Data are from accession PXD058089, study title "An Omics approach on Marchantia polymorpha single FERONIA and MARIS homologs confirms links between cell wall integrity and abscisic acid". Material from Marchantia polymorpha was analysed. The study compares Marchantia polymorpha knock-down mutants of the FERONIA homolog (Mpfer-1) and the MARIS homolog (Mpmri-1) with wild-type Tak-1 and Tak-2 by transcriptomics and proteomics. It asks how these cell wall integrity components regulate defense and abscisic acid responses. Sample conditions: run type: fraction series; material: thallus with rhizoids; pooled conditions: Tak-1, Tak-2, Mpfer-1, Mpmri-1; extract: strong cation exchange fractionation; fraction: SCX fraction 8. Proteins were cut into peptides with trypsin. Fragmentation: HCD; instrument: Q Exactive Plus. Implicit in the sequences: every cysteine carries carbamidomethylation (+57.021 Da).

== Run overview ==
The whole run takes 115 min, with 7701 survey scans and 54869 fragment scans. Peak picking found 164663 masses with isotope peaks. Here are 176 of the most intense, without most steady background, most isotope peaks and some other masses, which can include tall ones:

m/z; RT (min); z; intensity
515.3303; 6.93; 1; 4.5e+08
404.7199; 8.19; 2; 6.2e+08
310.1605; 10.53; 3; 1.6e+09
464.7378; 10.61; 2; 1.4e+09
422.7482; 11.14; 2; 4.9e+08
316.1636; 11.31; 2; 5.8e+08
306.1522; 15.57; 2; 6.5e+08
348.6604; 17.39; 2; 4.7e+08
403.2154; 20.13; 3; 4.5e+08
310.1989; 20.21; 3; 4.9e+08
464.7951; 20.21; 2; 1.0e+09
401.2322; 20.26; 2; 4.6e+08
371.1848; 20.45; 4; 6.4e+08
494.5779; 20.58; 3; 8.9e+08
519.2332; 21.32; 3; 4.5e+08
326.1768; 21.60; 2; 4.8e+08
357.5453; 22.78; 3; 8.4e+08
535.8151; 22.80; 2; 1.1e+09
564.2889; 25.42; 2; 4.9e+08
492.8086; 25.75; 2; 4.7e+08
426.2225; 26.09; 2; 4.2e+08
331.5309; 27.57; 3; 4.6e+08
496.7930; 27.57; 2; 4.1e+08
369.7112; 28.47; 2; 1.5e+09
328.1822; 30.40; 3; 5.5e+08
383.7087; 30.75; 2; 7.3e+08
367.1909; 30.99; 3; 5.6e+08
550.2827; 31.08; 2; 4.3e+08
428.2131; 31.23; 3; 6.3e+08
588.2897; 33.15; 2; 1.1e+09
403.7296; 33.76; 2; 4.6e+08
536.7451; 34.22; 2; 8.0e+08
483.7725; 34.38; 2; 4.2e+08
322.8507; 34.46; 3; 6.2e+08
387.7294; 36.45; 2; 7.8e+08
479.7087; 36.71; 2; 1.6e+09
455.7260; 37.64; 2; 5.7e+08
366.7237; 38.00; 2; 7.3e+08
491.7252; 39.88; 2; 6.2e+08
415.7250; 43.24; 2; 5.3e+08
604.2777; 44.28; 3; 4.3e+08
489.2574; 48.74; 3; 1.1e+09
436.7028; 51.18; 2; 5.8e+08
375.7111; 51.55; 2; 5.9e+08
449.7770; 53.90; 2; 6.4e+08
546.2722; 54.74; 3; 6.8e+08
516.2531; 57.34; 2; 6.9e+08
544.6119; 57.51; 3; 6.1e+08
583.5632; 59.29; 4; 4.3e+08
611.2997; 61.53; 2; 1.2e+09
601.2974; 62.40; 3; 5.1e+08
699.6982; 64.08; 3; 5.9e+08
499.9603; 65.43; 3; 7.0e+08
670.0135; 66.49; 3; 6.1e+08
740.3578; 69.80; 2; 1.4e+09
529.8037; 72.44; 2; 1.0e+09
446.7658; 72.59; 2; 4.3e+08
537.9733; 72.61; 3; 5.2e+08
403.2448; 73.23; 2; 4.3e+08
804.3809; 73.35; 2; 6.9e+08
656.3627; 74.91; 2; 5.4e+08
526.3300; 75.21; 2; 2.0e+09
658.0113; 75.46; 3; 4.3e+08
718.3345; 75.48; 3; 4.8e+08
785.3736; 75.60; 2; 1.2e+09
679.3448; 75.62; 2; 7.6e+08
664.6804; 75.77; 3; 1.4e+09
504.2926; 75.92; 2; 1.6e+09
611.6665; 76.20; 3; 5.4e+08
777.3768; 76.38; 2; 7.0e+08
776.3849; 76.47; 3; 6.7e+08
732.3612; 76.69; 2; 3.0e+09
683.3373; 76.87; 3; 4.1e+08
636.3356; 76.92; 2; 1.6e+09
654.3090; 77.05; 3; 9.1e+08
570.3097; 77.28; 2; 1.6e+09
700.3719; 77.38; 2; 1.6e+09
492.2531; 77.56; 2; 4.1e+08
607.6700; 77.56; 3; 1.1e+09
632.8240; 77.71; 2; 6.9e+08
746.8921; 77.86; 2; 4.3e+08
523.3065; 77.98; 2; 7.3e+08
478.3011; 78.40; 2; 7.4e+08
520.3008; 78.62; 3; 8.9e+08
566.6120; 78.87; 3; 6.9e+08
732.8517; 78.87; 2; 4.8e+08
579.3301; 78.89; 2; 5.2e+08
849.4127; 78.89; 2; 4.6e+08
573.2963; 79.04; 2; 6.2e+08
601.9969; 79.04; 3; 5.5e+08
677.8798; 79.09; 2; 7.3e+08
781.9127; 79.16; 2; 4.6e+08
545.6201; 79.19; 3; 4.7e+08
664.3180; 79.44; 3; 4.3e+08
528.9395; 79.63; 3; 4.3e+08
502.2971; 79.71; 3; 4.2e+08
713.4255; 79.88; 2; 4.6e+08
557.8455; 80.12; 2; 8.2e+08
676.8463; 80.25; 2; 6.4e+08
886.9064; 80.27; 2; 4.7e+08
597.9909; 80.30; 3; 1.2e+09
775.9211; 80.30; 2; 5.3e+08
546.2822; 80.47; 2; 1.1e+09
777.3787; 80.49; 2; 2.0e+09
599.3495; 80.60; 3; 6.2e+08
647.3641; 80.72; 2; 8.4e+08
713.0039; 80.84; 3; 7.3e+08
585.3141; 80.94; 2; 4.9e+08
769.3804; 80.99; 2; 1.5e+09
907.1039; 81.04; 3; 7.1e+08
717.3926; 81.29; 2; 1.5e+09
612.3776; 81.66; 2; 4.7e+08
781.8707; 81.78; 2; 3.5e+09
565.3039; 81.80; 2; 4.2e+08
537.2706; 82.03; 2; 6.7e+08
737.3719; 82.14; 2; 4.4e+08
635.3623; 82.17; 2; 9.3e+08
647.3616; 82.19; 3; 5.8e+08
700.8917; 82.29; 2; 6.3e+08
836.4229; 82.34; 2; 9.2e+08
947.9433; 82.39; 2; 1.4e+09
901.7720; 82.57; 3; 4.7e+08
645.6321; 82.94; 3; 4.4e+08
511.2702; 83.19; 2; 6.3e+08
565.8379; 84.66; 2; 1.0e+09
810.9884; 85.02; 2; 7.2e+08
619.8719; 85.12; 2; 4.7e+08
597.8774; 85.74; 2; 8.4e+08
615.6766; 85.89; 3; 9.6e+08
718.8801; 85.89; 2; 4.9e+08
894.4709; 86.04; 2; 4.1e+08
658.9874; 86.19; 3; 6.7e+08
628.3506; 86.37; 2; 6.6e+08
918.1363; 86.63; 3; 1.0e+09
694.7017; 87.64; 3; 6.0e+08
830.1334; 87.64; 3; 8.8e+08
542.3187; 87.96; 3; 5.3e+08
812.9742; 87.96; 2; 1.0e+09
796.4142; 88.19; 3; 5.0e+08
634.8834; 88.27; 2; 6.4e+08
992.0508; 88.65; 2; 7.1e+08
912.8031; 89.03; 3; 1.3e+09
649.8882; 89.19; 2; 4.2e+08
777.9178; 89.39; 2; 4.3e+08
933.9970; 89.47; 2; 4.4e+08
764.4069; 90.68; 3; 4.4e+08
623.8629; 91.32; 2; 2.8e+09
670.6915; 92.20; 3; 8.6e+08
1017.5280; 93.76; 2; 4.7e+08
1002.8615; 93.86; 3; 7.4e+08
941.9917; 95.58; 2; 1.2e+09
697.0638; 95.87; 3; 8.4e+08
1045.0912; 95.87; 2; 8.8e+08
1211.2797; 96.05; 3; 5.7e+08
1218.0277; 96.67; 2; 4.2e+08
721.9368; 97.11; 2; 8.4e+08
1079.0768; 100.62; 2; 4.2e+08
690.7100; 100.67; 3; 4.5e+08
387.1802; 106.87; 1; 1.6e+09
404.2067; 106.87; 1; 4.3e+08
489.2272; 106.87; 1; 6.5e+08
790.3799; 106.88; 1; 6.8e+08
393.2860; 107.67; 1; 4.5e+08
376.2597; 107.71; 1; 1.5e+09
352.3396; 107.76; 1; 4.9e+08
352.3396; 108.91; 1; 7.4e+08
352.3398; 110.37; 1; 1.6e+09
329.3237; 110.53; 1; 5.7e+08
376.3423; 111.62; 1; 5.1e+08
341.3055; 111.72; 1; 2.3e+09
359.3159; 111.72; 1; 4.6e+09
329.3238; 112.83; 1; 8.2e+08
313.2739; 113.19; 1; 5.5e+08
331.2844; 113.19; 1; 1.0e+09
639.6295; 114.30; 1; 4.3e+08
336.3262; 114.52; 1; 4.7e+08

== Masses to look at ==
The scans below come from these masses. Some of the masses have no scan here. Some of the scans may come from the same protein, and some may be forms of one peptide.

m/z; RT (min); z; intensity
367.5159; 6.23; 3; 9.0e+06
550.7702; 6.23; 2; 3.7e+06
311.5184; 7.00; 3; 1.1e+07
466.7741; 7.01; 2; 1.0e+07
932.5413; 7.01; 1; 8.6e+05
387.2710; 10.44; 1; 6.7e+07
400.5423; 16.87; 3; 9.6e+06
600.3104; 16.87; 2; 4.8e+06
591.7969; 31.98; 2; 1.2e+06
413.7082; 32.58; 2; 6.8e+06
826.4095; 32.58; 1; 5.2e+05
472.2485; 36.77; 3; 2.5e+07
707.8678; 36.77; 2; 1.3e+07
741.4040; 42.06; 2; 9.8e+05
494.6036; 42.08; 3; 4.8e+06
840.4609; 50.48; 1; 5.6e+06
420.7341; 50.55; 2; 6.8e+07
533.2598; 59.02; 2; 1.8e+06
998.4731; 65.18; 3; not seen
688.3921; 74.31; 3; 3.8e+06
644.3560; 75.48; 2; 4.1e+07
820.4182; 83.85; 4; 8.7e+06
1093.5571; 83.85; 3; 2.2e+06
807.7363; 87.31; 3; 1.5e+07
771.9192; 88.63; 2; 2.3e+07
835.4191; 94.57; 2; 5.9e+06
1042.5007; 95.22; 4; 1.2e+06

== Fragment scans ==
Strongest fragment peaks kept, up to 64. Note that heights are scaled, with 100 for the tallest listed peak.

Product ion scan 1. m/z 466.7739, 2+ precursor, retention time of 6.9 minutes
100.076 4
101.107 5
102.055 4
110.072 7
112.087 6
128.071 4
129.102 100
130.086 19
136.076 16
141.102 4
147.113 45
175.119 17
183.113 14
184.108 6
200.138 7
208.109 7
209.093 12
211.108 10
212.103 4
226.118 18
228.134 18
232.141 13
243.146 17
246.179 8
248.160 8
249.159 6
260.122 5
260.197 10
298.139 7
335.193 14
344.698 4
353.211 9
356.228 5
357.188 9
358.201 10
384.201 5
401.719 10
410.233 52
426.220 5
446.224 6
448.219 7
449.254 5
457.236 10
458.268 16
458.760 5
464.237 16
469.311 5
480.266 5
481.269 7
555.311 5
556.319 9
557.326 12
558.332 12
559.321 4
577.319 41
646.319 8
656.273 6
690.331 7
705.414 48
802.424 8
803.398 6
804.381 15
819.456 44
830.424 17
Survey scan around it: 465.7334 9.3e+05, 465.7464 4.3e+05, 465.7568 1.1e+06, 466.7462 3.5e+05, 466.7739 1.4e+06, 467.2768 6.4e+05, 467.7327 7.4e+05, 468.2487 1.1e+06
Annotated peaks: 147.113 = y1 +K, 248.160 = y2 +T, 335.193 = y3 +S, 464.237 = y4 +E, 577.319 = y5 +L, 705.414 = y6 +K, 353.211 = y6++, 819.456 = y7 +N, 410.233 = y7++, 228.134 = b2 +IN, 356.228 = b3 +K, 469.311 = b4 +L, 129.102 = y1-H2O, 130.086 = y1-NH3, 446.224 = y4-H2O, 344.698 = y6-NH3++, 802.424 = y7-NH3, 401.719 = y7-NH3++, 211.108 = b2-NH3, 200.138 = a2, 243.146 = int. NK, 101.107 = Imm-K, 102.055 = Imm-E
Best hit: INKLESTK - 99%
Protein: ABC transporter E family member 2 (AXG93_242s1020, A0A176VNR2)

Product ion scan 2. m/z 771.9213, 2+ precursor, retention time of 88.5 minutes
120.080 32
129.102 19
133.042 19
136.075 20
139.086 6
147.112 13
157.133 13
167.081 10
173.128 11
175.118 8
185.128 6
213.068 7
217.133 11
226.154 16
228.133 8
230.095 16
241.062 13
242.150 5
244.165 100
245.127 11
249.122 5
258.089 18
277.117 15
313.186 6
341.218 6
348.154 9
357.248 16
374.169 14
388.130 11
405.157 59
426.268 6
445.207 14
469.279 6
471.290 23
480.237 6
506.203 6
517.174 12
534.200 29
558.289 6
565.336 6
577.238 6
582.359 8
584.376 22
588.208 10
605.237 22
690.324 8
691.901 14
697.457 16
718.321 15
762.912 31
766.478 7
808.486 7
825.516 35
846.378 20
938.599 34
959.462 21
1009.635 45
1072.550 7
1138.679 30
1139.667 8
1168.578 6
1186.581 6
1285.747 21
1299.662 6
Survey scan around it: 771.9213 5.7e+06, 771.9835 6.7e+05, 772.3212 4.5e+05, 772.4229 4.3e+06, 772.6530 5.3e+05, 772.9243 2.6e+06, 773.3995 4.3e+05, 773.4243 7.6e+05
Annotated peaks: 147.112 = y1 +K, 244.165 = y2 +P, 357.248 = y3 +L, 471.290 = y4 +N, 584.376 = y5 +I, 697.457 = y6 +I, 825.516 = y7 +Q, 938.599 = y8 +I, 1009.635 = y9 +A, 1138.679 = y10 +E, 1285.747 = y11 +F, 691.901 = y12++ +P, 258.089 = b2 +CP, 405.157 = b3 +F, 534.200 = b4 +E, 605.237 = b5 +A, 718.321 = b6 +I, 846.378 = b7 +Q, 959.462 = b8 +I, 1072.550 = b9 +I, 1186.581 = b10 +N, 1299.662 = b11 +L, 129.102 = y1-H2O, 226.154 = y2-H2O, 808.486 = y7-NH3, 1168.578 = b10-H2O, 133.042 = a1, 230.095 = a2, 506.203 = a4, 577.238 = a5, 690.324 = a6, 762.912 = prec-H2O++, 157.133 = int. AI-CO, 185.128 = int. AI, 217.133 = int. PF-CO, 228.133 = int. IN, 242.150 = int. IQ, 245.127 = int. PF, 249.122 = int. FE-CO, 277.117 = int. FE, 313.186 = int. AIQ, 341.218 = int. IIN, 348.154 = int. FEA, 374.169 = int. PFE, 426.268 = int. AIQI, 445.207 = int. PFEA, 558.289 = int. PFEAI, 120.080 = Imm-F
Best hit: CPFEAIQIINLPK - 99%
Protein: ABC transporter E family member 2 (AXG93_242s1020, A0A176VNR2)

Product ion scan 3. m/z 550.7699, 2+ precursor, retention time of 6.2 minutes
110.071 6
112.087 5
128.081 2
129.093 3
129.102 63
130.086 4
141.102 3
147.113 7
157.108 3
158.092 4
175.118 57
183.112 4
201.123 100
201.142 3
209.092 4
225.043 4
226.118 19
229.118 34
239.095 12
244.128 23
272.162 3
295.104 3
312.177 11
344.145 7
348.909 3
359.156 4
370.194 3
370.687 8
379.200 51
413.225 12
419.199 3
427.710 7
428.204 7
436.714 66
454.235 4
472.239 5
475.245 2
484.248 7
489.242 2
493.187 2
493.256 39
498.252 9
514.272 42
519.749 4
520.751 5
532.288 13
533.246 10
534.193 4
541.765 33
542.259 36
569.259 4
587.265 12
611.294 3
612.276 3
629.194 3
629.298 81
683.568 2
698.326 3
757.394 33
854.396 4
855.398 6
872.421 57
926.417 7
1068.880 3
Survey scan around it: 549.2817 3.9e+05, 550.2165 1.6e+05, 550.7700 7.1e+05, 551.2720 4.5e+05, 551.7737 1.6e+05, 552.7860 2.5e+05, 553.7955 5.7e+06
Annotated peaks: 175.118 = y1 +R, 312.177 = y2 +H, 413.225 = y3 +T, 514.272 = y4 +T, 629.298 = y5 +D, 757.394 = y6 +K, 379.200 = y6++, 872.421 = y7 +D, 436.714 = y7++, 493.256 = y8++ +L, 229.118 = b2 +DL, 344.145 = b3 +D, 472.239 = b4 +K, 587.265 = b5 +D, 926.417 = b8 +TTH, 157.108 = y1-H2O, 158.092 = y1-NH3, 611.294 = y5-H2O, 612.276 = y5-NH3, 370.194 = y6-H2O++, 370.687 = y6-NH3++, 855.398 = y7-NH3, 427.710 = y7-H2O++, 428.204 = y7-NH3++, 484.248 = y8-H2O++, 569.259 = b5-H2O, 201.123 = a2, 541.765 = prec-H2O++, 542.259 = prec-NH3++, 244.128 = int. DK, 359.156 = int. DKD, 110.071 = Imm-H, 112.087 = Imm-R-NH3
Best hit: DLDKDTTHR - 99%
Protein: ABC transporter E family member 2 (AXG93_242s1020, A0A176VNR2)

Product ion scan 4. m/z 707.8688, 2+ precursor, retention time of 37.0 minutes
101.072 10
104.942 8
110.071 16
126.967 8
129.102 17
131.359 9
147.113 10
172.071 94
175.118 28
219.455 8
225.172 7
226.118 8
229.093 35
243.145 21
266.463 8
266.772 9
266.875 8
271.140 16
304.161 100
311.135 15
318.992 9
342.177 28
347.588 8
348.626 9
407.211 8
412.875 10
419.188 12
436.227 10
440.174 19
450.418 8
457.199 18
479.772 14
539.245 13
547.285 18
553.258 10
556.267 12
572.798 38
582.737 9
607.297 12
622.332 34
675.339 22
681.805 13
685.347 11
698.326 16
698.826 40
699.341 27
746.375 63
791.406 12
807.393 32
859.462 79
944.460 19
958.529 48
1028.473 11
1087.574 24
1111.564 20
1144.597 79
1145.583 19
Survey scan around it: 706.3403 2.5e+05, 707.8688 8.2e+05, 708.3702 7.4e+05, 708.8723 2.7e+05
Annotated peaks: 175.118 = y1 +R, 304.161 = y2 +E, 419.188 = y3 +D, 547.285 = y4 +K, 675.339 = y5 +Q, 746.375 = y6 +A, 859.462 = y7 +L, 958.529 = y8 +V, 479.772 = y8++, 1087.574 = y9 +E, 1144.597 = y10 +G, 572.798 = y10++, 622.332 = y11++ +V, 172.071 = b2 +GN, 271.140 = b3 +V, 457.199 = b5 +GE, 556.267 = b6 +V, 1111.564 = b11, 311.135 = b4-NH3, 440.174 = b5-NH3, 539.245 = b6-NH3, 243.145 = a3, 699.341 = prec-NH3++, 101.072 = Imm-Q
Best hit: GNVGEVLAQKDER - 99%
Protein: ABC transporter E family member 2 (AXG93_242s1020, A0A176VNR2)

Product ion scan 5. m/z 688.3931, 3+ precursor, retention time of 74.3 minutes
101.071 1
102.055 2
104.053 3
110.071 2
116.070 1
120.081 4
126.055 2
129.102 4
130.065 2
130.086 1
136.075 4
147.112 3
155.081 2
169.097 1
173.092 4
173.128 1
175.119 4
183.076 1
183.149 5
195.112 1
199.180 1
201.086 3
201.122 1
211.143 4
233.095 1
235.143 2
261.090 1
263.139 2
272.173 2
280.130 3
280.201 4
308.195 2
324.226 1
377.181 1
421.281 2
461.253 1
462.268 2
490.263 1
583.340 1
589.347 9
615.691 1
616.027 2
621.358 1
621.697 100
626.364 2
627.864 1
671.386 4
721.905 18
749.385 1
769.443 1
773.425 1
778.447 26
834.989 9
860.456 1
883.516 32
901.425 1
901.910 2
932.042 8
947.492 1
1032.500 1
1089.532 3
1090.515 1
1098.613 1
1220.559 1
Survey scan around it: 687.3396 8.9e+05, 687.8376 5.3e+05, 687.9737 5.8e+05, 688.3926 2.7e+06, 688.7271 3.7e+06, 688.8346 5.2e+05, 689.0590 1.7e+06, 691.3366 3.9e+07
Annotated peaks: 175.119 = y1 +R, 1098.613 = y11, 627.864 = y12++ +R, 671.386 = y13++ +S, 721.905 = y14++ +T, 778.447 = y15++ +L, 834.989 = y16++ +I, 883.516 = y17++ +P, 589.347 = y17+++, 932.042 = y18++ +P, 621.697 = y18+++, 201.086 = b2 +EA, 621.358 = b6, 769.443 = y15-H2O++, 183.076 = b2-H2O, 280.130 = b3-H2O, 377.181 = b4-H2O, 490.263 = b5-H2O, 102.055 = a1, 173.092 = a2, 308.195 = int. PPI, 324.226 = int. PIL, 421.281 = int. PPIL, 101.071 = Imm-Q
Best hit: EAPPILTSRPVSQGALATVR - 90%
Protein: Peroxisomal nicotinamide adenine dinucleotide carrier (AXG93_496s1270, A0A176VR83)

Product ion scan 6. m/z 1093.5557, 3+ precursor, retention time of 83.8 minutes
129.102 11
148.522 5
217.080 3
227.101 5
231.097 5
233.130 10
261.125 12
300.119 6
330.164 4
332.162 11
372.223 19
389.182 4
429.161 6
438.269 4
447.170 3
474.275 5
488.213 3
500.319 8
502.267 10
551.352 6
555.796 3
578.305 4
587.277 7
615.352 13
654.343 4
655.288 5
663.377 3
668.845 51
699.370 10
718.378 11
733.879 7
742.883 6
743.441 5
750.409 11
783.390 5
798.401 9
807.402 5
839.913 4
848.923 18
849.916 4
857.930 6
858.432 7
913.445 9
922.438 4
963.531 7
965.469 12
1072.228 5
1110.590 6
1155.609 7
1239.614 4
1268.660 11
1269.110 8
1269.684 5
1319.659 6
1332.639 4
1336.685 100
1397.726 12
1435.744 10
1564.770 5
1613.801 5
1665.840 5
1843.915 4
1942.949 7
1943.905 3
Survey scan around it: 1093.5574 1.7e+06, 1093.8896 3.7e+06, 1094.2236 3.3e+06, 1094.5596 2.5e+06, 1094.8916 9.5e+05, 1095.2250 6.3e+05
Annotated peaks: 372.223 = y3 +PQK, 500.319 = y4 +K, 663.377 = y5 +Y, 750.409 = y6 +S, 963.531 = y8 +NV, 1110.590 = y9 +F, 555.796 = y9++, 1239.614 = y10 +E, 1336.685 = y11 +P, 668.845 = y11++, 1435.744 = y12 +V, 718.378 = y12++, 1564.770 = y13 +E, 1665.840 = y14 +T, 1332.639 = y23++, 261.125 = b2 +M(ox)L, 332.162 = b3 +A, 389.182 = b4 +G, 502.267 = b5 +L, 615.352 = b6 +L, 743.441 = b7 +K, 1155.609 = b11, 578.305 = b11++, 1397.726 = b13 +LE, 699.370 = b13++, 742.883 = b14++ +S, 1613.801 = b15 +E, 807.402 = b15++, 857.930 = b16++ +T, 1843.915 = b17 +E, 922.438 = b17++, 1942.949 = b18 +V, 129.102 = y1-H2O, 1319.659 = y11-NH3, 438.269 = b5-CH4SO, 551.352 = b6-CH4SO, 733.879 = b14-H2O++, 798.401 = b15-H2O++, 848.923 = b16-H2O++, 913.445 = b17-H2O++, 233.130 = a2, 474.275 = a5, 217.080 = int. ES, 227.101 = int. PE, 231.097 = int. ET, 330.164 = int. LES, 447.170 = int. ESET, 488.213 = int. PEFN, 587.277 = int. PEFNV, 655.288 = int. PDEALE, 858.432 = b16++ iso1
Best hit: M(ox)LAGLLKPDEALESETEVPEFNVSYKPQK - 99%
Protein: ABC transporter E family member 2 (AXG93_242s1020, A0A176VNR2)

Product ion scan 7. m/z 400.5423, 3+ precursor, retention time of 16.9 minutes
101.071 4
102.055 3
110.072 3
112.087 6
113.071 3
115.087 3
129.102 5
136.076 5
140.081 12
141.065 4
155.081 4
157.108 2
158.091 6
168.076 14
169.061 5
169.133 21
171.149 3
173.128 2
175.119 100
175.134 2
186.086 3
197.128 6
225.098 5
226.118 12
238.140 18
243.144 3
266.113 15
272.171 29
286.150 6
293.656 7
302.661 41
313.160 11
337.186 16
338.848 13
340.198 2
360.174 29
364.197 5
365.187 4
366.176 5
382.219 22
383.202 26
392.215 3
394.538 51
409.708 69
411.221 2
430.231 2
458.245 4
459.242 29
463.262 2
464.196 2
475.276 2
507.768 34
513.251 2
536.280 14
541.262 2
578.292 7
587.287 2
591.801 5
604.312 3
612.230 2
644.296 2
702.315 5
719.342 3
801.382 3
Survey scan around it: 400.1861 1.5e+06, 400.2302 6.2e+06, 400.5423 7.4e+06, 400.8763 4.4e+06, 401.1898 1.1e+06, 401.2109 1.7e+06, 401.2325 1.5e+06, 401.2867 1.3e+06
Annotated peaks: 175.119 = y1 +R, 475.276 = y4 +SGR, 238.140 = y4++, 604.312 = y5 +E, 302.661 = y5++, 719.342 = y6 +D, 360.174 = y6++, 409.708 = y7++ +V, 459.242 = y8++ +V, 507.768 = y9++ +P, 338.848 = y9+++, 536.280 = y10++ +G, 186.086 = b2 +QG, 513.251 = b10++, 157.108 = y1-H2O, 458.245 = y4-NH3, 587.287 = y5-NH3, 293.656 = y5-H2O++, 702.315 = y6-NH3, 801.382 = y7-NH3, 168.076 = b2-H2O, 169.061 = b2-NH3, 266.113 = b3-NH3, 364.197 = b4-H2O, 463.262 = b5-H2O, 578.292 = b6-H2O, 101.071 = a1, 158.091 = a2, 394.538 = prec-H2O+++, 155.081 = int. GP, 169.133 = int. PV-CO, 197.128 = int. PV, 411.221 = int. PVVD, 102.055 = Imm-E, 112.087 = Imm-R-NH3
Best hit: QGPVVDESGRR - 99%
Protein: Inositol polyphosphate multikinase (Mp_1g22660, A0AAF6AT71)

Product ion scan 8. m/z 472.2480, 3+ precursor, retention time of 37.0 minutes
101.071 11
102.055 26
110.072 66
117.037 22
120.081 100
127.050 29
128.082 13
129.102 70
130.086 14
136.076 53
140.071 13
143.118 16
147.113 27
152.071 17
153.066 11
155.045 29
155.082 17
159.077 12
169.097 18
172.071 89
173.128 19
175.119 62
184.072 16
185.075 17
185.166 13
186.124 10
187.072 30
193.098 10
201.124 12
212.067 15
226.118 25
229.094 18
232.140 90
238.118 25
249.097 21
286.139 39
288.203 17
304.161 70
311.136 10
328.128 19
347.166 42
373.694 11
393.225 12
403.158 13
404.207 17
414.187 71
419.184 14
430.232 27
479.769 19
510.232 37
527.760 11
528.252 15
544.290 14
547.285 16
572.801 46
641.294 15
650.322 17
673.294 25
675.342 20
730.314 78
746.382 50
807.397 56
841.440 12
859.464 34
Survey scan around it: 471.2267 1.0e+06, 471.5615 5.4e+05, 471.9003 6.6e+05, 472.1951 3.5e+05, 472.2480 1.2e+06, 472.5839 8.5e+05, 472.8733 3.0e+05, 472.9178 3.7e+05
The same neutral mass as scan 4, at another charge and at about the same time. Shared peaks include scan 4's y2, y3, y4, y5, y6, y7, y8++ and y10++.
Annotated peaks: 175.119 = y1 +R, 304.161 = y2 +E, 419.184 = y3 +D, 547.285 = y4 +K, 675.342 = y5 +Q, 746.382 = y6 +A, 373.694 = y6++, 859.464 = y7 +L, 430.232 = y7++, 479.769 = y8++ +V, 544.290 = y9++ +E, 572.801 = y10++ +G, 172.071 = b2 +GN, 155.045 = b2-NH3, 311.136 = b4-NH3, 286.139 = int. VGE, 101.071 = Imm-Q, 102.055 = Imm-E
Best hit: GNVGEVLAQKDER - 99%
Protein: ABC transporter E family member 2 (AXG93_242s1020, A0A176VNR2)

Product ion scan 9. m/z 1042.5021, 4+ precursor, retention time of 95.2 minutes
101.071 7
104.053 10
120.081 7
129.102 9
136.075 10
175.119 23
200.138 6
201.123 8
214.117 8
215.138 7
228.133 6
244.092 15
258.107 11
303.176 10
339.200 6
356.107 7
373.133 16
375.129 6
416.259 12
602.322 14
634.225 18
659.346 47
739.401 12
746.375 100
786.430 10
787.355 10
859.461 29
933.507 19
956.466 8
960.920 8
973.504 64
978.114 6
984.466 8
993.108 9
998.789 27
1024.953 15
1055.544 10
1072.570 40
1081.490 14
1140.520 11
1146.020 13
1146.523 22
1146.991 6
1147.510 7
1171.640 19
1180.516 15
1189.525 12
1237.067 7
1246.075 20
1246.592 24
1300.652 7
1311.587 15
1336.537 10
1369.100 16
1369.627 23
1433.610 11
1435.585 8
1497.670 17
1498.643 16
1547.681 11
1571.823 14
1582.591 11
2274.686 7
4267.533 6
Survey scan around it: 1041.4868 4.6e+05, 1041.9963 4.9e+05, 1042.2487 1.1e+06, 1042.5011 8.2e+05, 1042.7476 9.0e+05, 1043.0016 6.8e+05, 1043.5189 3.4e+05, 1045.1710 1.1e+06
Annotated peaks: 175.119 = y1 +R, 303.176 = y2 +Q, 416.259 = y3 +L, 602.322 = y5 +GE, 659.346 = y6 +G, 746.375 = y7 +S, 859.461 = y8 +L, 973.504 = y9 +N, 1072.570 = y10 +V, 1171.640 = y11 +V, 1300.652 = y12 +E, 634.225 = b5, 1336.537 = b11, 1435.585 = b12 +V, 1582.591 = b13 +M(ox), 960.920 = b16++ +KPL, 1024.953 = b17++ +Q, 1081.490 = b18++ +I, 1146.020 = b19++ +E, 1189.525 = b20++ +S, 1246.075 = b21++ +L, 1311.587 = b22++ +M, 1369.100 = b23++ +D, 1497.670 = b25++ +QE, 998.789 = b25+++, 1140.520 = b29+++, 956.466 = y9-NH3, 1055.544 = y10-NH3, 1180.516 = b20-H2O++, 1237.067 = b21-H2O++, 200.138 = int. NL-CO, 201.123 = int. SL, 214.117 = int. VN, 228.133 = int. NL, 244.092 = int. DQ, 258.107 = int. QE, 339.200 = int. PLQ, 373.133 = int. DQE, 375.129 = int. MDQ, 101.071 = Imm-Q, 104.053 = Imm-M, 120.081 = Imm-F, 136.075 = Imm-Y, 1146.523 = b19++ iso1
Best hit: DSYMHPQFNTDVM(ox)KPLQIESLMDQEVVNLSGGELQR selected as M+2 - 90%
Protein: ABC transporter E family member 2 (AXG93_242s1020, A0A176VNR2)

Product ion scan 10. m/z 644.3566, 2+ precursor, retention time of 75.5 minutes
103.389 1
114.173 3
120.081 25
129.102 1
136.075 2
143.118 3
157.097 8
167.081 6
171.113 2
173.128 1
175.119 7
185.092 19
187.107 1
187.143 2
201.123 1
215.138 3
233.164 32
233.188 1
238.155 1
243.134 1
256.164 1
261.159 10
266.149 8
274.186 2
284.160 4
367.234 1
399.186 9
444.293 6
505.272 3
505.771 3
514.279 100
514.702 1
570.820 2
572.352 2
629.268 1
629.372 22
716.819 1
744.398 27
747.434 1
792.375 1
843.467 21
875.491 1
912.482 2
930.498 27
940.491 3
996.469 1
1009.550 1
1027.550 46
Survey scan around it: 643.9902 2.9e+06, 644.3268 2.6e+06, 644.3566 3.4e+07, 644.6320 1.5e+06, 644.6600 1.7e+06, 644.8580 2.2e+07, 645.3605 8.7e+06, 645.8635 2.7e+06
Annotated peaks: 175.119 = y1 +R, 274.186 = y2 +V, 444.293 = y4 +GL, 572.352 = y5 +Q, 629.372 = y6 +G, 744.398 = y7 +D, 843.467 = y8 +V, 930.498 = y9 +S, 1027.550 = y10 +P, 514.279 = y10++, 570.820 = y11++ +L, 261.159 = b2 +FL, 912.482 = y9-H2O, 1009.550 = y10-H2O, 505.272 = y10-H2O++, 505.771 = y10-NH3++, 233.164 = a2, 143.118 = int. GL-CO, 157.097 = int. PS-CO, 167.081 = int. PS-H2O, 171.113 = int. GL, 185.092 = int. PS, 187.107 = int. SV, 266.149 = int. PSV-H2O, 284.160 = int. PSV, 399.186 = int. PSVD, 120.081 = Imm-F
Best hit: FLPSVDGQGLVR - 99%
Protein: Inositol polyphosphate multikinase (Mp_1g22660, A0AAF6AT71)

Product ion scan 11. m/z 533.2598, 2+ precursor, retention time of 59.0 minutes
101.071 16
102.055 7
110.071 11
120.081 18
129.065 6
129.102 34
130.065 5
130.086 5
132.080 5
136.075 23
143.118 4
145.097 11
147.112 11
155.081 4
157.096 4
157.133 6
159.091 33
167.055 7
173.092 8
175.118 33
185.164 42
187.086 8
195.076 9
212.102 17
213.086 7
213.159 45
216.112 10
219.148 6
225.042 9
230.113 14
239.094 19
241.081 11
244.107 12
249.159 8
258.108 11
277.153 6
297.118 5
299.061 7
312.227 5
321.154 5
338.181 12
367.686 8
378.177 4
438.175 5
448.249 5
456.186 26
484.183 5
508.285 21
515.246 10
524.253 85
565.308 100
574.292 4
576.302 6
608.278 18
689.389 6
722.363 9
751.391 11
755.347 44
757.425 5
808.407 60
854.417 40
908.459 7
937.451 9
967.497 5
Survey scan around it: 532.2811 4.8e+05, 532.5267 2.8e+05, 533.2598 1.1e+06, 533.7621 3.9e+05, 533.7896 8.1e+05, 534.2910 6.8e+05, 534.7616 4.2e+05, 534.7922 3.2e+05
Annotated peaks: 175.118 = y1 +R, 338.181 = y2 +Y, 508.285 = y4 +GL, 565.308 = y5 +G, 751.391 = y6 +W, 808.407 = y7 +G, 937.451 = y8 +E, 258.108 = b2 +QE, 321.154 = y2-NH3, 367.686 = y6-NH3++, 241.081 = b2-NH3, 297.118 = b3-H2O, 484.183 = b4-NH3, 101.071 = a1, 230.113 = a2, 524.253 = prec-H2O++, 216.112 = int. GW-CO, 244.107 = int. GW, 249.159 = int. LY-CO, 277.153 = int. LY, 102.055 = Imm-E, 136.075 = Imm-Y, 159.091 = Imm-W
Best hit: QEGWGGLYR - 99%
Protein: Peroxisomal nicotinamide adenine dinucleotide carrier (AXG93_496s1270, A0A176VR83)
Further peaks fit a co-eluting peptide: VLVFCTTAR (2+, m/z 533.79): 213.159 = b2, 312.227 = b3, 448.249 = y4, 608.278 = y5, 755.347 = y6, 854.417 = y7, 967.497 = y8

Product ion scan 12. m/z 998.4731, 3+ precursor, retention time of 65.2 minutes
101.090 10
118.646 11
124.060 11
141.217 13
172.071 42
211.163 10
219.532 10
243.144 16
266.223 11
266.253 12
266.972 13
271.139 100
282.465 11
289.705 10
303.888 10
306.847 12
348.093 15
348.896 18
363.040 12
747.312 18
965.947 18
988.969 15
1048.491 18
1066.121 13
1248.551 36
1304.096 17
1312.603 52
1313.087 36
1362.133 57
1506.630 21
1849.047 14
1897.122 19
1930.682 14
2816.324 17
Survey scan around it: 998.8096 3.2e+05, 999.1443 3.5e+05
Annotated peaks: 747.312 = y6, 1048.491 = y19++, 1312.603 = y25++, 1362.133 = y26++ +V, 172.071 = b2 +NG, 271.139 = b3 +V, 1304.096 = y25-NH3++, 243.144 = a3
Best hit: NGVVGASAQNPHEIIGSGETSLQNCNSPR - 60% or anything else - 40%
Protein: Serine hydroxymethyltransferase (AXG93_1962s1250, A0A176WDF2), if the peptide is right

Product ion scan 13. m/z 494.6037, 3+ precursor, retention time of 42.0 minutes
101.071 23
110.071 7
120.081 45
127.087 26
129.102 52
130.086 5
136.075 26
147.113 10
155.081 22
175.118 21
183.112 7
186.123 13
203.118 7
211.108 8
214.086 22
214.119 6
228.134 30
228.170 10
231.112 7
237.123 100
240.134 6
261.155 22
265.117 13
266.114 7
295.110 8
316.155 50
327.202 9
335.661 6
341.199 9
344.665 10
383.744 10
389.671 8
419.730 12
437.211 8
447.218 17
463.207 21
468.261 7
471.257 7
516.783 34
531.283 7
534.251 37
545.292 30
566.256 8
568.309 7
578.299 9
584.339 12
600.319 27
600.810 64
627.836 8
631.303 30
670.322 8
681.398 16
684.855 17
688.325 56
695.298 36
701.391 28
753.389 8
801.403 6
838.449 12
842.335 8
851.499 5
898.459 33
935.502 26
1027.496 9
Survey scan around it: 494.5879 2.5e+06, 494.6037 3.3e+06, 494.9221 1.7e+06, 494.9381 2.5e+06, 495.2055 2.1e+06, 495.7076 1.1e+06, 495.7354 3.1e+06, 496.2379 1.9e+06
Annotated peaks: 147.113 = y1 +K, 261.155 = y2 +N, 447.218 = y4 +GE, 534.251 = y5 +S, 631.303 = y6 +P, 316.155 = y6++, 688.325 = y7 +G, 344.665 = y7++, 801.403 = y8 +L, 898.459 = y9 +P, 1027.496 = y10 +E, 578.299 = y11++ +K, 627.836 = y12++ +V, 684.855 = y13++ +N, 228.134 = b2 +IN, 327.202 = b3 +V, 584.339 = b5 +KE, 681.398 = b6 +P, 341.199 = b6++, 851.499 = b8 +LG, 129.102 = y1-H2O, 130.086 = y1-NH3, 335.661 = y7-H2O++, 211.108 = b2-NH3, 471.257 = int. NVKE
Best hit: INVKEPLGPSGENK - 99%
Protein: Photosystem II 10 kDa polypeptide, chloroplastic (AXG93_1356s1000, A0A176WR39)

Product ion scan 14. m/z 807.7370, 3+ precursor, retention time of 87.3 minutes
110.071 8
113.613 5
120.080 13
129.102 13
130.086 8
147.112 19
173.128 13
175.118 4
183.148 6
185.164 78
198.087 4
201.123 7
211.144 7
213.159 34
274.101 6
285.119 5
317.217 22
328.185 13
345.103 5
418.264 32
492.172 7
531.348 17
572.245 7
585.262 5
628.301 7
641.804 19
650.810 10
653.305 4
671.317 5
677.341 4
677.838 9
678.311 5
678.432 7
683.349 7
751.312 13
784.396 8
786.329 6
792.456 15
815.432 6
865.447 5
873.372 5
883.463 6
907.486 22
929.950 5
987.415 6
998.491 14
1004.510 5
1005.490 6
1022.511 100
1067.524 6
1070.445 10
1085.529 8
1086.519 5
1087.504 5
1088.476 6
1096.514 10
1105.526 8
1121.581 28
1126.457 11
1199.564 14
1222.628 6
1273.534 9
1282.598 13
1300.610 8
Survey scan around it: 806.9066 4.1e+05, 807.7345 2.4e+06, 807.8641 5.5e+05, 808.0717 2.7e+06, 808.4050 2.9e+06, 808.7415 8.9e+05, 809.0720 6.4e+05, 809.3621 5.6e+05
Annotated peaks: 147.112 = y1 +K, 317.217 = y3 +GL, 418.264 = y4 +T, 531.348 = y5 +L, 792.456 = y7 +NF, 907.486 = y8 +D, 1022.511 = y9 +D, 1121.581 = y10 +V, 1222.628 = y11 +T, 213.159 = b2 +LV, 328.185 = b3 +D, 683.349 = b6 +FAH, 784.396 = b7 +T, 883.463 = b8 +V, 998.491 = b9 +D, 1085.529 = b10 +S, 1199.564 = b11 +N, 1300.610 = b12 +T, 650.810 = b12++, 129.102 = y1-H2O, 130.086 = y1-NH3, 201.123 = y4-NH3++, 1004.510 = y9-H2O, 1005.490 = y9-NH3, 1096.514 = y20-NH3++, 865.447 = b8-H2O, 1282.598 = b12-H2O, 641.804 = b12-H2O++, 185.164 = a2, 345.103 = int. DDN, 492.172 = int. DDNF, 110.071 = Imm-H, 120.080 = Imm-F
Best hit: LVDFAHTVDSNTVDDNFLTGLK - 99%
Protein: Inositol polyphosphate multikinase (Mp_1g22660, A0AAF6AT71)

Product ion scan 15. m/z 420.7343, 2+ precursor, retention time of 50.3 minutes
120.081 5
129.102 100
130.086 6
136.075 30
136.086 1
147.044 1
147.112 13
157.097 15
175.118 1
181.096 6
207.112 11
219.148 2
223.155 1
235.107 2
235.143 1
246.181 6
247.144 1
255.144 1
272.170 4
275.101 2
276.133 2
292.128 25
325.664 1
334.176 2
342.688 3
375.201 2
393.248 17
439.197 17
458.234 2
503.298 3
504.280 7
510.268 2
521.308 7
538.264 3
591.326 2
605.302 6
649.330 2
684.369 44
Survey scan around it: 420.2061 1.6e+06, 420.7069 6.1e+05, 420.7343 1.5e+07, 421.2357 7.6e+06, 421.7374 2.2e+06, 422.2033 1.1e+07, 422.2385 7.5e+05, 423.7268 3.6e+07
Annotated peaks: 147.112 = y1 +K, 246.181 = y2 +V, 393.248 = y3 +F, 521.308 = y4 +Q, 684.369 = y5 +Y, 342.688 = y5++, 157.097 = b2 +GV, 130.086 = y1-NH3, 503.298 = y4-H2O, 504.280 = y4-NH3, 334.176 = y5-NH3++, 129.102 = a2, 219.148 = int. FV-CO, 247.144 = int. FV, 276.133 = int. QF, 292.128 = int. YQ, 375.201 = int. QFV, 439.197 = int. YQF, 538.264 = int. VYQF, 120.081 = Imm-F, 136.075 = Imm-Y
Best hit: GVYQFVK - 99%
Protein: Photosystem II 10 kDa polypeptide, chloroplastic (AXG93_1356s1000, A0A176WR39)

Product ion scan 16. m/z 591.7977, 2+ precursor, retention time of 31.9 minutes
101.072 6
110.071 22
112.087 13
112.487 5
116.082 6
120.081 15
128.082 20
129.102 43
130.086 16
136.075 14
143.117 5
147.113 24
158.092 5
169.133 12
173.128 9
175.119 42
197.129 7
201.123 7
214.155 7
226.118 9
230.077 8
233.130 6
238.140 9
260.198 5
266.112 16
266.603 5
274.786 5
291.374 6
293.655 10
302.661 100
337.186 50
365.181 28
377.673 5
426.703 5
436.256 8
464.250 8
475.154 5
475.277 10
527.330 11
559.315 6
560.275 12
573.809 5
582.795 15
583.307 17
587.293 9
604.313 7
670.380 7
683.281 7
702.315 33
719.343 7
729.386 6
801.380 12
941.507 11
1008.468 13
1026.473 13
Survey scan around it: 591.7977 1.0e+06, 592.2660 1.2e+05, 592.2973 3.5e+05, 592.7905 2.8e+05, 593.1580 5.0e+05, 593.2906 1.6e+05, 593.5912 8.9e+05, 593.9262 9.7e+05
Compared with scan 7, this peptide measures about 17.02 Da lighter. The peaks in common include that scan's y1, y4, y5, y5++ and y6.
Annotated peaks: 175.119 = y1 +R, 475.277 = y4 +SGR, 604.313 = y5 +E, 302.661 = y5++, 719.343 = y6 +D, 266.112 = b3 +(pyro)-QGP, 365.181 = b4 +V, 464.250 = b5 +V, 1008.468 = b10, 158.092 = y1-NH3, 587.293 = y5-NH3, 293.655 = y5-H2O++, 702.315 = y6-NH3, 801.380 = y7-NH3, 337.186 = a4, 436.256 = a5, 582.795 = prec-H2O++, 169.133 = int. PV-CO, 197.129 = int. PV, 101.072 = Imm-Q, 112.087 = Imm-R-NH3
Best hit: (pyro)-QGPVVDESGRR - 99%
Protein: Inositol polyphosphate multikinase (Mp_1g22660, A0AAF6AT71)

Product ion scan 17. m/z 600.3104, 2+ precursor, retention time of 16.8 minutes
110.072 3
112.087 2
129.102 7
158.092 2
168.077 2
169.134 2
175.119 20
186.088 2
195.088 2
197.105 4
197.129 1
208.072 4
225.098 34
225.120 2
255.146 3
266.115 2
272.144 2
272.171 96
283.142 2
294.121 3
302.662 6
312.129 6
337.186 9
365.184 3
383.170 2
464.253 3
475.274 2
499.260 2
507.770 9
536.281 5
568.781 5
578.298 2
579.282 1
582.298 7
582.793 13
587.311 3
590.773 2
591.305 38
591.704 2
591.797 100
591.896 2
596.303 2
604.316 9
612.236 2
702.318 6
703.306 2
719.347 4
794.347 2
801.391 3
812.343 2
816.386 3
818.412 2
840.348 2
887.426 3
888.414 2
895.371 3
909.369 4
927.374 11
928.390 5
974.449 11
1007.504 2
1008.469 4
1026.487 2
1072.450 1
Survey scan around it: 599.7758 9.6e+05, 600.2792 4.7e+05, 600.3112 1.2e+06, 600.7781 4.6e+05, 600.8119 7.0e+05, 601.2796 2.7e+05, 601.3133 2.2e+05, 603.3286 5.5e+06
Same neutral mass as scan 7, in a different charge state and at about the same time. The peaks in common include that scan's b2, y1, y4, y5, y5++, y6, y9++ and y10++.
Annotated peaks: 175.119 = y1 +R, 475.274 = y4 +SGR, 604.316 = y5 +E, 302.662 = y5++, 719.347 = y6 +D, 818.412 = y7 +V, 507.770 = y9++ +PV, 536.281 = y10++ +G, 186.088 = b2 +QG, 283.142 = b3 +P, 596.303 = b6 +VVD, 702.318 = y6-NH3, 801.391 = y7-NH3, 499.260 = y9-NH3++, 168.077 = b2-H2O, 266.115 = b3-NH3, 365.184 = b4-NH3, 464.253 = b5-NH3, 578.298 = b6-H2O, 579.282 = b6-NH3, 1008.469 = b10-NH3, 158.092 = a2, 255.146 = a3, 591.305 = prec-H2O++, 591.797 = prec-NH3++, 169.134 = int. PV-CO, 197.129 = int. PV, 112.087 = Imm-R-NH3
Best hit: QGPVVDESGRR - 99%
Protein: Inositol polyphosphate multikinase (Mp_1g22660, A0AAF6AT71)

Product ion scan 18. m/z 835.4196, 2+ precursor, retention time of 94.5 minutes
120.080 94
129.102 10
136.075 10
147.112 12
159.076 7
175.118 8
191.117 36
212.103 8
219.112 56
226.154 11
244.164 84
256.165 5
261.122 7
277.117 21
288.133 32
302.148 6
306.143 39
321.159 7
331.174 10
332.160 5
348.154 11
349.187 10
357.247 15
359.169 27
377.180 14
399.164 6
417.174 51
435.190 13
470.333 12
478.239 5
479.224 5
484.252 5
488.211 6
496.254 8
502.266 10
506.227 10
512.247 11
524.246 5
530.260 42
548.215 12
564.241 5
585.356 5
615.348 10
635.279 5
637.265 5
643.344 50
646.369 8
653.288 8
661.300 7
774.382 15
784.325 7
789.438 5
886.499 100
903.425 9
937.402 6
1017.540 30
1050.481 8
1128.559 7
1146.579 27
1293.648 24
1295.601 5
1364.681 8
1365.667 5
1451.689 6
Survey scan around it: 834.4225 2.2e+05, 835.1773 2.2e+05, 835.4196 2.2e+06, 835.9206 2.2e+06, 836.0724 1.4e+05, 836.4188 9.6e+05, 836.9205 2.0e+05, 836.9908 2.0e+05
Annotated peaks: 147.112 = y1 +K, 244.164 = y2 +P, 357.247 = y3 +I, 470.333 = y4 +I, 585.356 = y5 +D, 886.499 = y8 +PGF, 1017.540 = y9 +M, 1146.579 = y10 +E, 1293.648 = y11 +F, 1364.681 = y12 +A, 219.112 = b2 +FA, 306.143 = b3 +S, 377.180 = b4 +A, 524.246 = b5 +F, 653.288 = b6 +E, 784.325 = b7 +M, 129.102 = y1-H2O, 226.154 = y2-H2O, 1128.559 = y10-H2O, 288.133 = b3-H2O, 359.169 = b4-H2O, 635.279 = b6-H2O, 191.117 = a2, 349.187 = a4, 496.254 = a5, 159.076 = int. AS, 277.117 = int. FE, 302.148 = int. PGF, 348.154 = int. AFE, 417.174 = int. PGFD, 530.260 = int. PGFDI, 643.344 = int. PGFDII, 120.080 = Imm-F
Best hit: FASAFEMPGFDIIPK - 99%
Protein: Serine hydroxymethyltransferase (AXG93_1962s1250, A0A176WDF2)

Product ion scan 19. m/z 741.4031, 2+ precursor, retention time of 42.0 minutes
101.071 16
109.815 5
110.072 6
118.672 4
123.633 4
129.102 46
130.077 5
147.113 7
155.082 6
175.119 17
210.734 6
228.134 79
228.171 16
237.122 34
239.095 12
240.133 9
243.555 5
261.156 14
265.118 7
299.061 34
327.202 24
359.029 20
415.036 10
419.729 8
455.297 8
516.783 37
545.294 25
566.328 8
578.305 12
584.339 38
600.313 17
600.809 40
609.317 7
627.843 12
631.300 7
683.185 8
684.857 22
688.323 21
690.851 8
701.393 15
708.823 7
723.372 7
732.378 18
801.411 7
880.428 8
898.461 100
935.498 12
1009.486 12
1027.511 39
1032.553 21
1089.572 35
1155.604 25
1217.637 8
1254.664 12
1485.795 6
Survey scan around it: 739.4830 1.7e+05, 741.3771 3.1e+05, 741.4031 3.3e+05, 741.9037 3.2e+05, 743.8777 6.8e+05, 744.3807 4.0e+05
The same neutral mass as scan 13, in a different charge state and at about the same time. Recurring here: scan 13's y6, y7, y8, y9, y10, y11++, y12++ and y13++.
Annotated peaks: 147.113 = y1 +K, 261.156 = y2 +N, 631.300 = y6, 688.323 = y7 +G, 801.411 = y8 +L, 898.461 = y9 +P, 1027.511 = y10 +E, 1155.604 = y11 +K, 578.305 = y11++, 1254.664 = y12 +V, 627.843 = y12++, 684.857 = y13++ +N, 228.134 = b2 +IN, 327.202 = b3 +V, 455.297 = b4 +K, 584.339 = b5 +E, 129.102 = y1-H2O, 1009.486 = y10-H2O, 566.328 = b5-H2O, 155.082 = int. GP, 228.171 = int. VK
Best hit: INVKEPLGPSGENK - 99%
Protein: Photosystem II 10 kDa polypeptide, chloroplastic (AXG93_1356s1000, A0A176WR39)

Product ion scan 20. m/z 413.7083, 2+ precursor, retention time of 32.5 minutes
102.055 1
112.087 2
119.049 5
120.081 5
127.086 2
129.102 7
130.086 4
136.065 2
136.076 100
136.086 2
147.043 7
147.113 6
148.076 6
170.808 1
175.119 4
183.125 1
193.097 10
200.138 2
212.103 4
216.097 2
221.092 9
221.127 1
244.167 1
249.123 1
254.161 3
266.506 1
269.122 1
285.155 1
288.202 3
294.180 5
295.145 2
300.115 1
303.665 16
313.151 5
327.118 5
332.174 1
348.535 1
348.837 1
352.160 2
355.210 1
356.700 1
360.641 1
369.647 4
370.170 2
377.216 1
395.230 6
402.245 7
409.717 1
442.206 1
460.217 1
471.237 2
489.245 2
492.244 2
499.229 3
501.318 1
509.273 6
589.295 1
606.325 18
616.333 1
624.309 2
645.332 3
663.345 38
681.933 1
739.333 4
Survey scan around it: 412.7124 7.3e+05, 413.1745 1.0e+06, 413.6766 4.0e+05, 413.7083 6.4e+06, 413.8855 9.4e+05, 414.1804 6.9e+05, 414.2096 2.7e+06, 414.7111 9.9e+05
Annotated peaks: 147.113 = y1 +K, 294.180 = y2 +F, 395.230 = y3 +T, 509.273 = y4 +N, 606.325 = y5 +P, 303.665 = y5++, 663.345 = y6 +G, 332.174 = y6++, 221.092 = b2 +YG, 129.102 = y1-H2O, 130.086 = y1-NH3, 377.216 = y3-H2O, 492.244 = y4-NH3, 589.295 = y5-NH3, 645.332 = y6-H2O, 193.097 = a2, 212.103 = int. PN, 216.097 = int. NT, 221.127 = int. TF-CO, 249.123 = int. TF, 269.122 = int. GPN, 313.151 = int. PNT, 370.170 = int. GPNT, 460.217 = int. PNTF, 120.081 = Imm-F, 136.076 = Imm-Y
Best hit: YGPNTFK - 99%
Protein: ABC transporter E family member 2 (AXG93_242s1020, A0A176VNR2)
Further peaks fit a co-eluting peptide: RPTGPDDVNLR (3+, m/z 413.89): 175.119 = y1, 254.161 = b2, 288.202 = y2, 355.210 = b3, 402.245 = y3, 624.309 = b6, 739.333 = b7

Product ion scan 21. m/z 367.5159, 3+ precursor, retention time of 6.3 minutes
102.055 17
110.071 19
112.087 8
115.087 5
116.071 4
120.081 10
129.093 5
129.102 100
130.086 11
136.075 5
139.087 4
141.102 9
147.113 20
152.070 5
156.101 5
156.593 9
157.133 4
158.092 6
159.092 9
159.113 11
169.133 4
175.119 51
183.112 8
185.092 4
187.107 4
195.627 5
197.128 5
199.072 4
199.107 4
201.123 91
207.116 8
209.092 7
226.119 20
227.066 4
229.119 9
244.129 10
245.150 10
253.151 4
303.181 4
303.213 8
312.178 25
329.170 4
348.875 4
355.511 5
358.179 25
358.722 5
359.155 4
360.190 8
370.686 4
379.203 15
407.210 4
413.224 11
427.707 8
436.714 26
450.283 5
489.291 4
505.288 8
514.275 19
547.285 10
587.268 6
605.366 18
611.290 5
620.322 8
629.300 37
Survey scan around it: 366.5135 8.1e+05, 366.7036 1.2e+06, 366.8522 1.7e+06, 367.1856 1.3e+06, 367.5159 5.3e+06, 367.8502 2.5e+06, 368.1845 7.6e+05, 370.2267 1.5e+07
The same neutral mass as scan 3, in a different charge state and at about the same time. Shared peaks include that scan's b5, y1, y2, y3, y4, y5, y6++ and y7++.
Annotated peaks: 175.119 = y1 +R, 312.178 = y2 +H, 156.593 = y2++, 413.224 = y3 +T, 207.116 = y3++, 514.275 = y4 +T, 629.300 = y5 +D, 379.203 = y6++ +K, 436.714 = y7++ +D, 229.119 = b2 +DL, 587.268 = b5 +DKD, 158.092 = y1-NH3, 611.290 = y5-H2O, 370.686 = y6-NH3++, 427.707 = y7-H2O++, 201.123 = a2, 244.129 = int. DK, 359.155 = int. DKD, 110.071 = Imm-H, 112.087 = Imm-R-NH3
Best hit: DLDKDTTHR - 99%
Protein: ABC transporter E family member 2 (AXG93_242s1020, A0A176VNR2)

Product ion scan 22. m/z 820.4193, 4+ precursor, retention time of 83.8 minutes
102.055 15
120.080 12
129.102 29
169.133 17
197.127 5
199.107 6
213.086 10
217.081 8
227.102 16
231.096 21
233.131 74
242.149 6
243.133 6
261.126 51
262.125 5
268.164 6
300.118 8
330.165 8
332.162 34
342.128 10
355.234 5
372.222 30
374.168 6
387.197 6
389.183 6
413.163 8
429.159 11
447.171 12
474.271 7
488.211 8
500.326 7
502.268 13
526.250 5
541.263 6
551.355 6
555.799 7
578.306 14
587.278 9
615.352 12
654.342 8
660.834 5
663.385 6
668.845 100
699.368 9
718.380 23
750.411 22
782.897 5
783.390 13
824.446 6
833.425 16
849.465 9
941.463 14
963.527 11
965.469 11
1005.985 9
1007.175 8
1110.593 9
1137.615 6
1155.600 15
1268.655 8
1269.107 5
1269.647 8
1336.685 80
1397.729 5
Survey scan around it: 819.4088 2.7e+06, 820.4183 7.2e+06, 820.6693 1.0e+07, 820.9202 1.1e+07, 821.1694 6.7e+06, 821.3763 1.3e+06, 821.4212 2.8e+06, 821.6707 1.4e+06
The same neutral mass as scan 6, in a different charge state and at about the same time. Recurring here: scan 6's y5, y6, y8, y9, y9++, y11, y11++ and y12++.
Annotated peaks: 372.222 = y3 +PQK, 663.385 = y5 +YK, 750.411 = y6 +S, 963.527 = y8 +NV, 1110.593 = y9 +F, 555.799 = y9++, 1336.685 = y11 +PE, 668.845 = y11++, 718.380 = y12++ +V, 782.897 = y13++ +E, 833.425 = y14++ +T, 941.463 = y16++ +SE, 1005.985 = y17++ +E, 261.126 = b2 +M(ox)L, 332.162 = b3 +A, 389.183 = b4 +G, 502.268 = b5 +L, 615.352 = b6 +L, 1155.600 = b11, 578.306 = b11++, 1397.729 = b13 +LE, 699.368 = b13++, 129.102 = y1-H2O, 242.149 = y4-NH3++, 197.127 = b2-CH4SO, 268.164 = b3-CH4SO, 551.355 = b6-CH4SO, 233.131 = a2, 474.271 = a5, 199.107 = int. PE-CO, 213.086 = int. PD, 217.081 = int. ES, 227.102 = int. PE, 231.096 = int. ET, 243.133 = int. LE, 330.165 = int. LES, 342.128 = int. PDE, 355.234 = int. LAGL, 374.168 = int. PEF, 413.163 = int. PDEA, 447.171 = int. ESET, 488.211 = int. PEFN, 526.250 = int. PDEAL, 587.278 = int. PEFNV, 102.055 = Imm-E, 120.080 = Imm-F
Best hit: M(ox)LAGLLKPDEALESETEVPEFNVSYKPQK - 99%
Protein: ABC transporter E family member 2 (AXG93_242s1020, A0A176VNR2)

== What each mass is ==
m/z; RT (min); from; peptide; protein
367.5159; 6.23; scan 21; DLDKDTTHR; ABC transporter E family member 2 (A0A176VNR2)
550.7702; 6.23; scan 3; DLDKDTTHR; ABC transporter E family member 2 (A0A176VNR2)
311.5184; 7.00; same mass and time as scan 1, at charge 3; INKLESTK; ABC transporter E family member 2 (A0A176VNR2)
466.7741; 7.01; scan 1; INKLESTK; ABC transporter E family member 2 (A0A176VNR2)
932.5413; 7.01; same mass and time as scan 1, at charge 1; INKLESTK; ABC transporter E family member 2 (A0A176VNR2)
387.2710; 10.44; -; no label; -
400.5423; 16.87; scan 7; QGPVVDESGRR; Inositol polyphosphate multikinase (A0AAF6AT71)
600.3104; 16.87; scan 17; QGPVVDESGRR; Inositol polyphosphate multikinase (A0AAF6AT71)
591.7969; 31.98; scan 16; (pyro)-QGPVVDESGRR; Inositol polyphosphate multikinase (A0AAF6AT71)
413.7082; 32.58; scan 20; YGPNTFK; ABC transporter E family member 2 (A0A176VNR2)
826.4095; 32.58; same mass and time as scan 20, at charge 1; YGPNTFK; ABC transporter E family member 2 (A0A176VNR2)
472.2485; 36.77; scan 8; GNVGEVLAQKDER; ABC transporter E family member 2 (A0A176VNR2)
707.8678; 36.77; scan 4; GNVGEVLAQKDER; ABC transporter E family member 2 (A0A176VNR2)
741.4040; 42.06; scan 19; INVKEPLGPSGENK; Photosystem II 10 kDa polypeptide, chloroplastic (A0A176WR39)
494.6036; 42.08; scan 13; INVKEPLGPSGENK; Photosystem II 10 kDa polypeptide, chloroplastic (A0A176WR39)
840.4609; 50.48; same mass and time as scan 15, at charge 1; GVYQFVK; Photosystem II 10 kDa polypeptide, chloroplastic (A0A176WR39)
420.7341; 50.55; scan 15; GVYQFVK; Photosystem II 10 kDa polypeptide, chloroplastic (A0A176WR39)
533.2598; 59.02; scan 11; QEGWGGLYR; Peroxisomal nicotinamide adenine dinucleotide carrier (A0A176VR83)
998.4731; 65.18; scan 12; NGVVGASAQNPHEIIGSGETSLQNCNSPR (uncertain); Serine hydroxymethyltransferase (A0A176WDF2), if the peptide is right
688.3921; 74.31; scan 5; EAPPILTSRPVSQGALATVR; Peroxisomal nicotinamide adenine dinucleotide carrier (A0A176VR83)
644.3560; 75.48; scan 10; FLPSVDGQGLVR; Inositol polyphosphate multikinase (A0AAF6AT71)
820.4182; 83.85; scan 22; M(ox)LAGLLKPDEALESETEVPEFNVSYKPQK; ABC transporter E family member 2 (A0A176VNR2)
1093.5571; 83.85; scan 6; M(ox)LAGLLKPDEALESETEVPEFNVSYKPQK; ABC transporter E family member 2 (A0A176VNR2)
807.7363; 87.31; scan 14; LVDFAHTVDSNTVDDNFLTGLK; Inositol polyphosphate multikinase (A0AAF6AT71)
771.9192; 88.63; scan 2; CPFEAIQIINLPK; ABC transporter E family member 2 (A0A176VNR2)
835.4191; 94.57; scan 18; FASAFEMPGFDIIPK; Serine hydroxymethyltransferase (A0A176WDF2)
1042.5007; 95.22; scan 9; DSYMHPQFNTDVM(ox)KPLQIESLMDQEVVNLSGGELQR selected as M+2; ABC transporter E family member 2 (A0A176VNR2)

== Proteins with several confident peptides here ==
- Scans 1, 2, 3, 4, 6, 8, 9, 20, 21 and 22: 7 peptides of ABC transporter E family member 2 (AXG93_242s1020, A0A176VNR2). These scans cover residues 65-93, 182-194, 393-421, 440-475 and 583-590 of its 605 residues.
- Scans 5 and 11: 2 peptides of Peroxisomal nicotinamide adenine dinucleotide carrier (AXG93_496s1270, A0A176VR83). These scans cover residues 72-80 and 186-205 of its 392 residues.
- Scans 7, 10, 14, 16 and 17: 3 peptides of Inositol polyphosphate multikinase (Mp_1g22660, A0AAF6AT71). These scans cover residues 47-57, 101-112 and 277-298 of its 319 residues.
- Scans 13, 15 and 19: 2 peptides of Photosystem II 10 kDa polypeptide, chloroplastic (AXG93_1356s1000, A0A176WR39). These scans cover residues 55-68 and 84-90 of its 147 residues.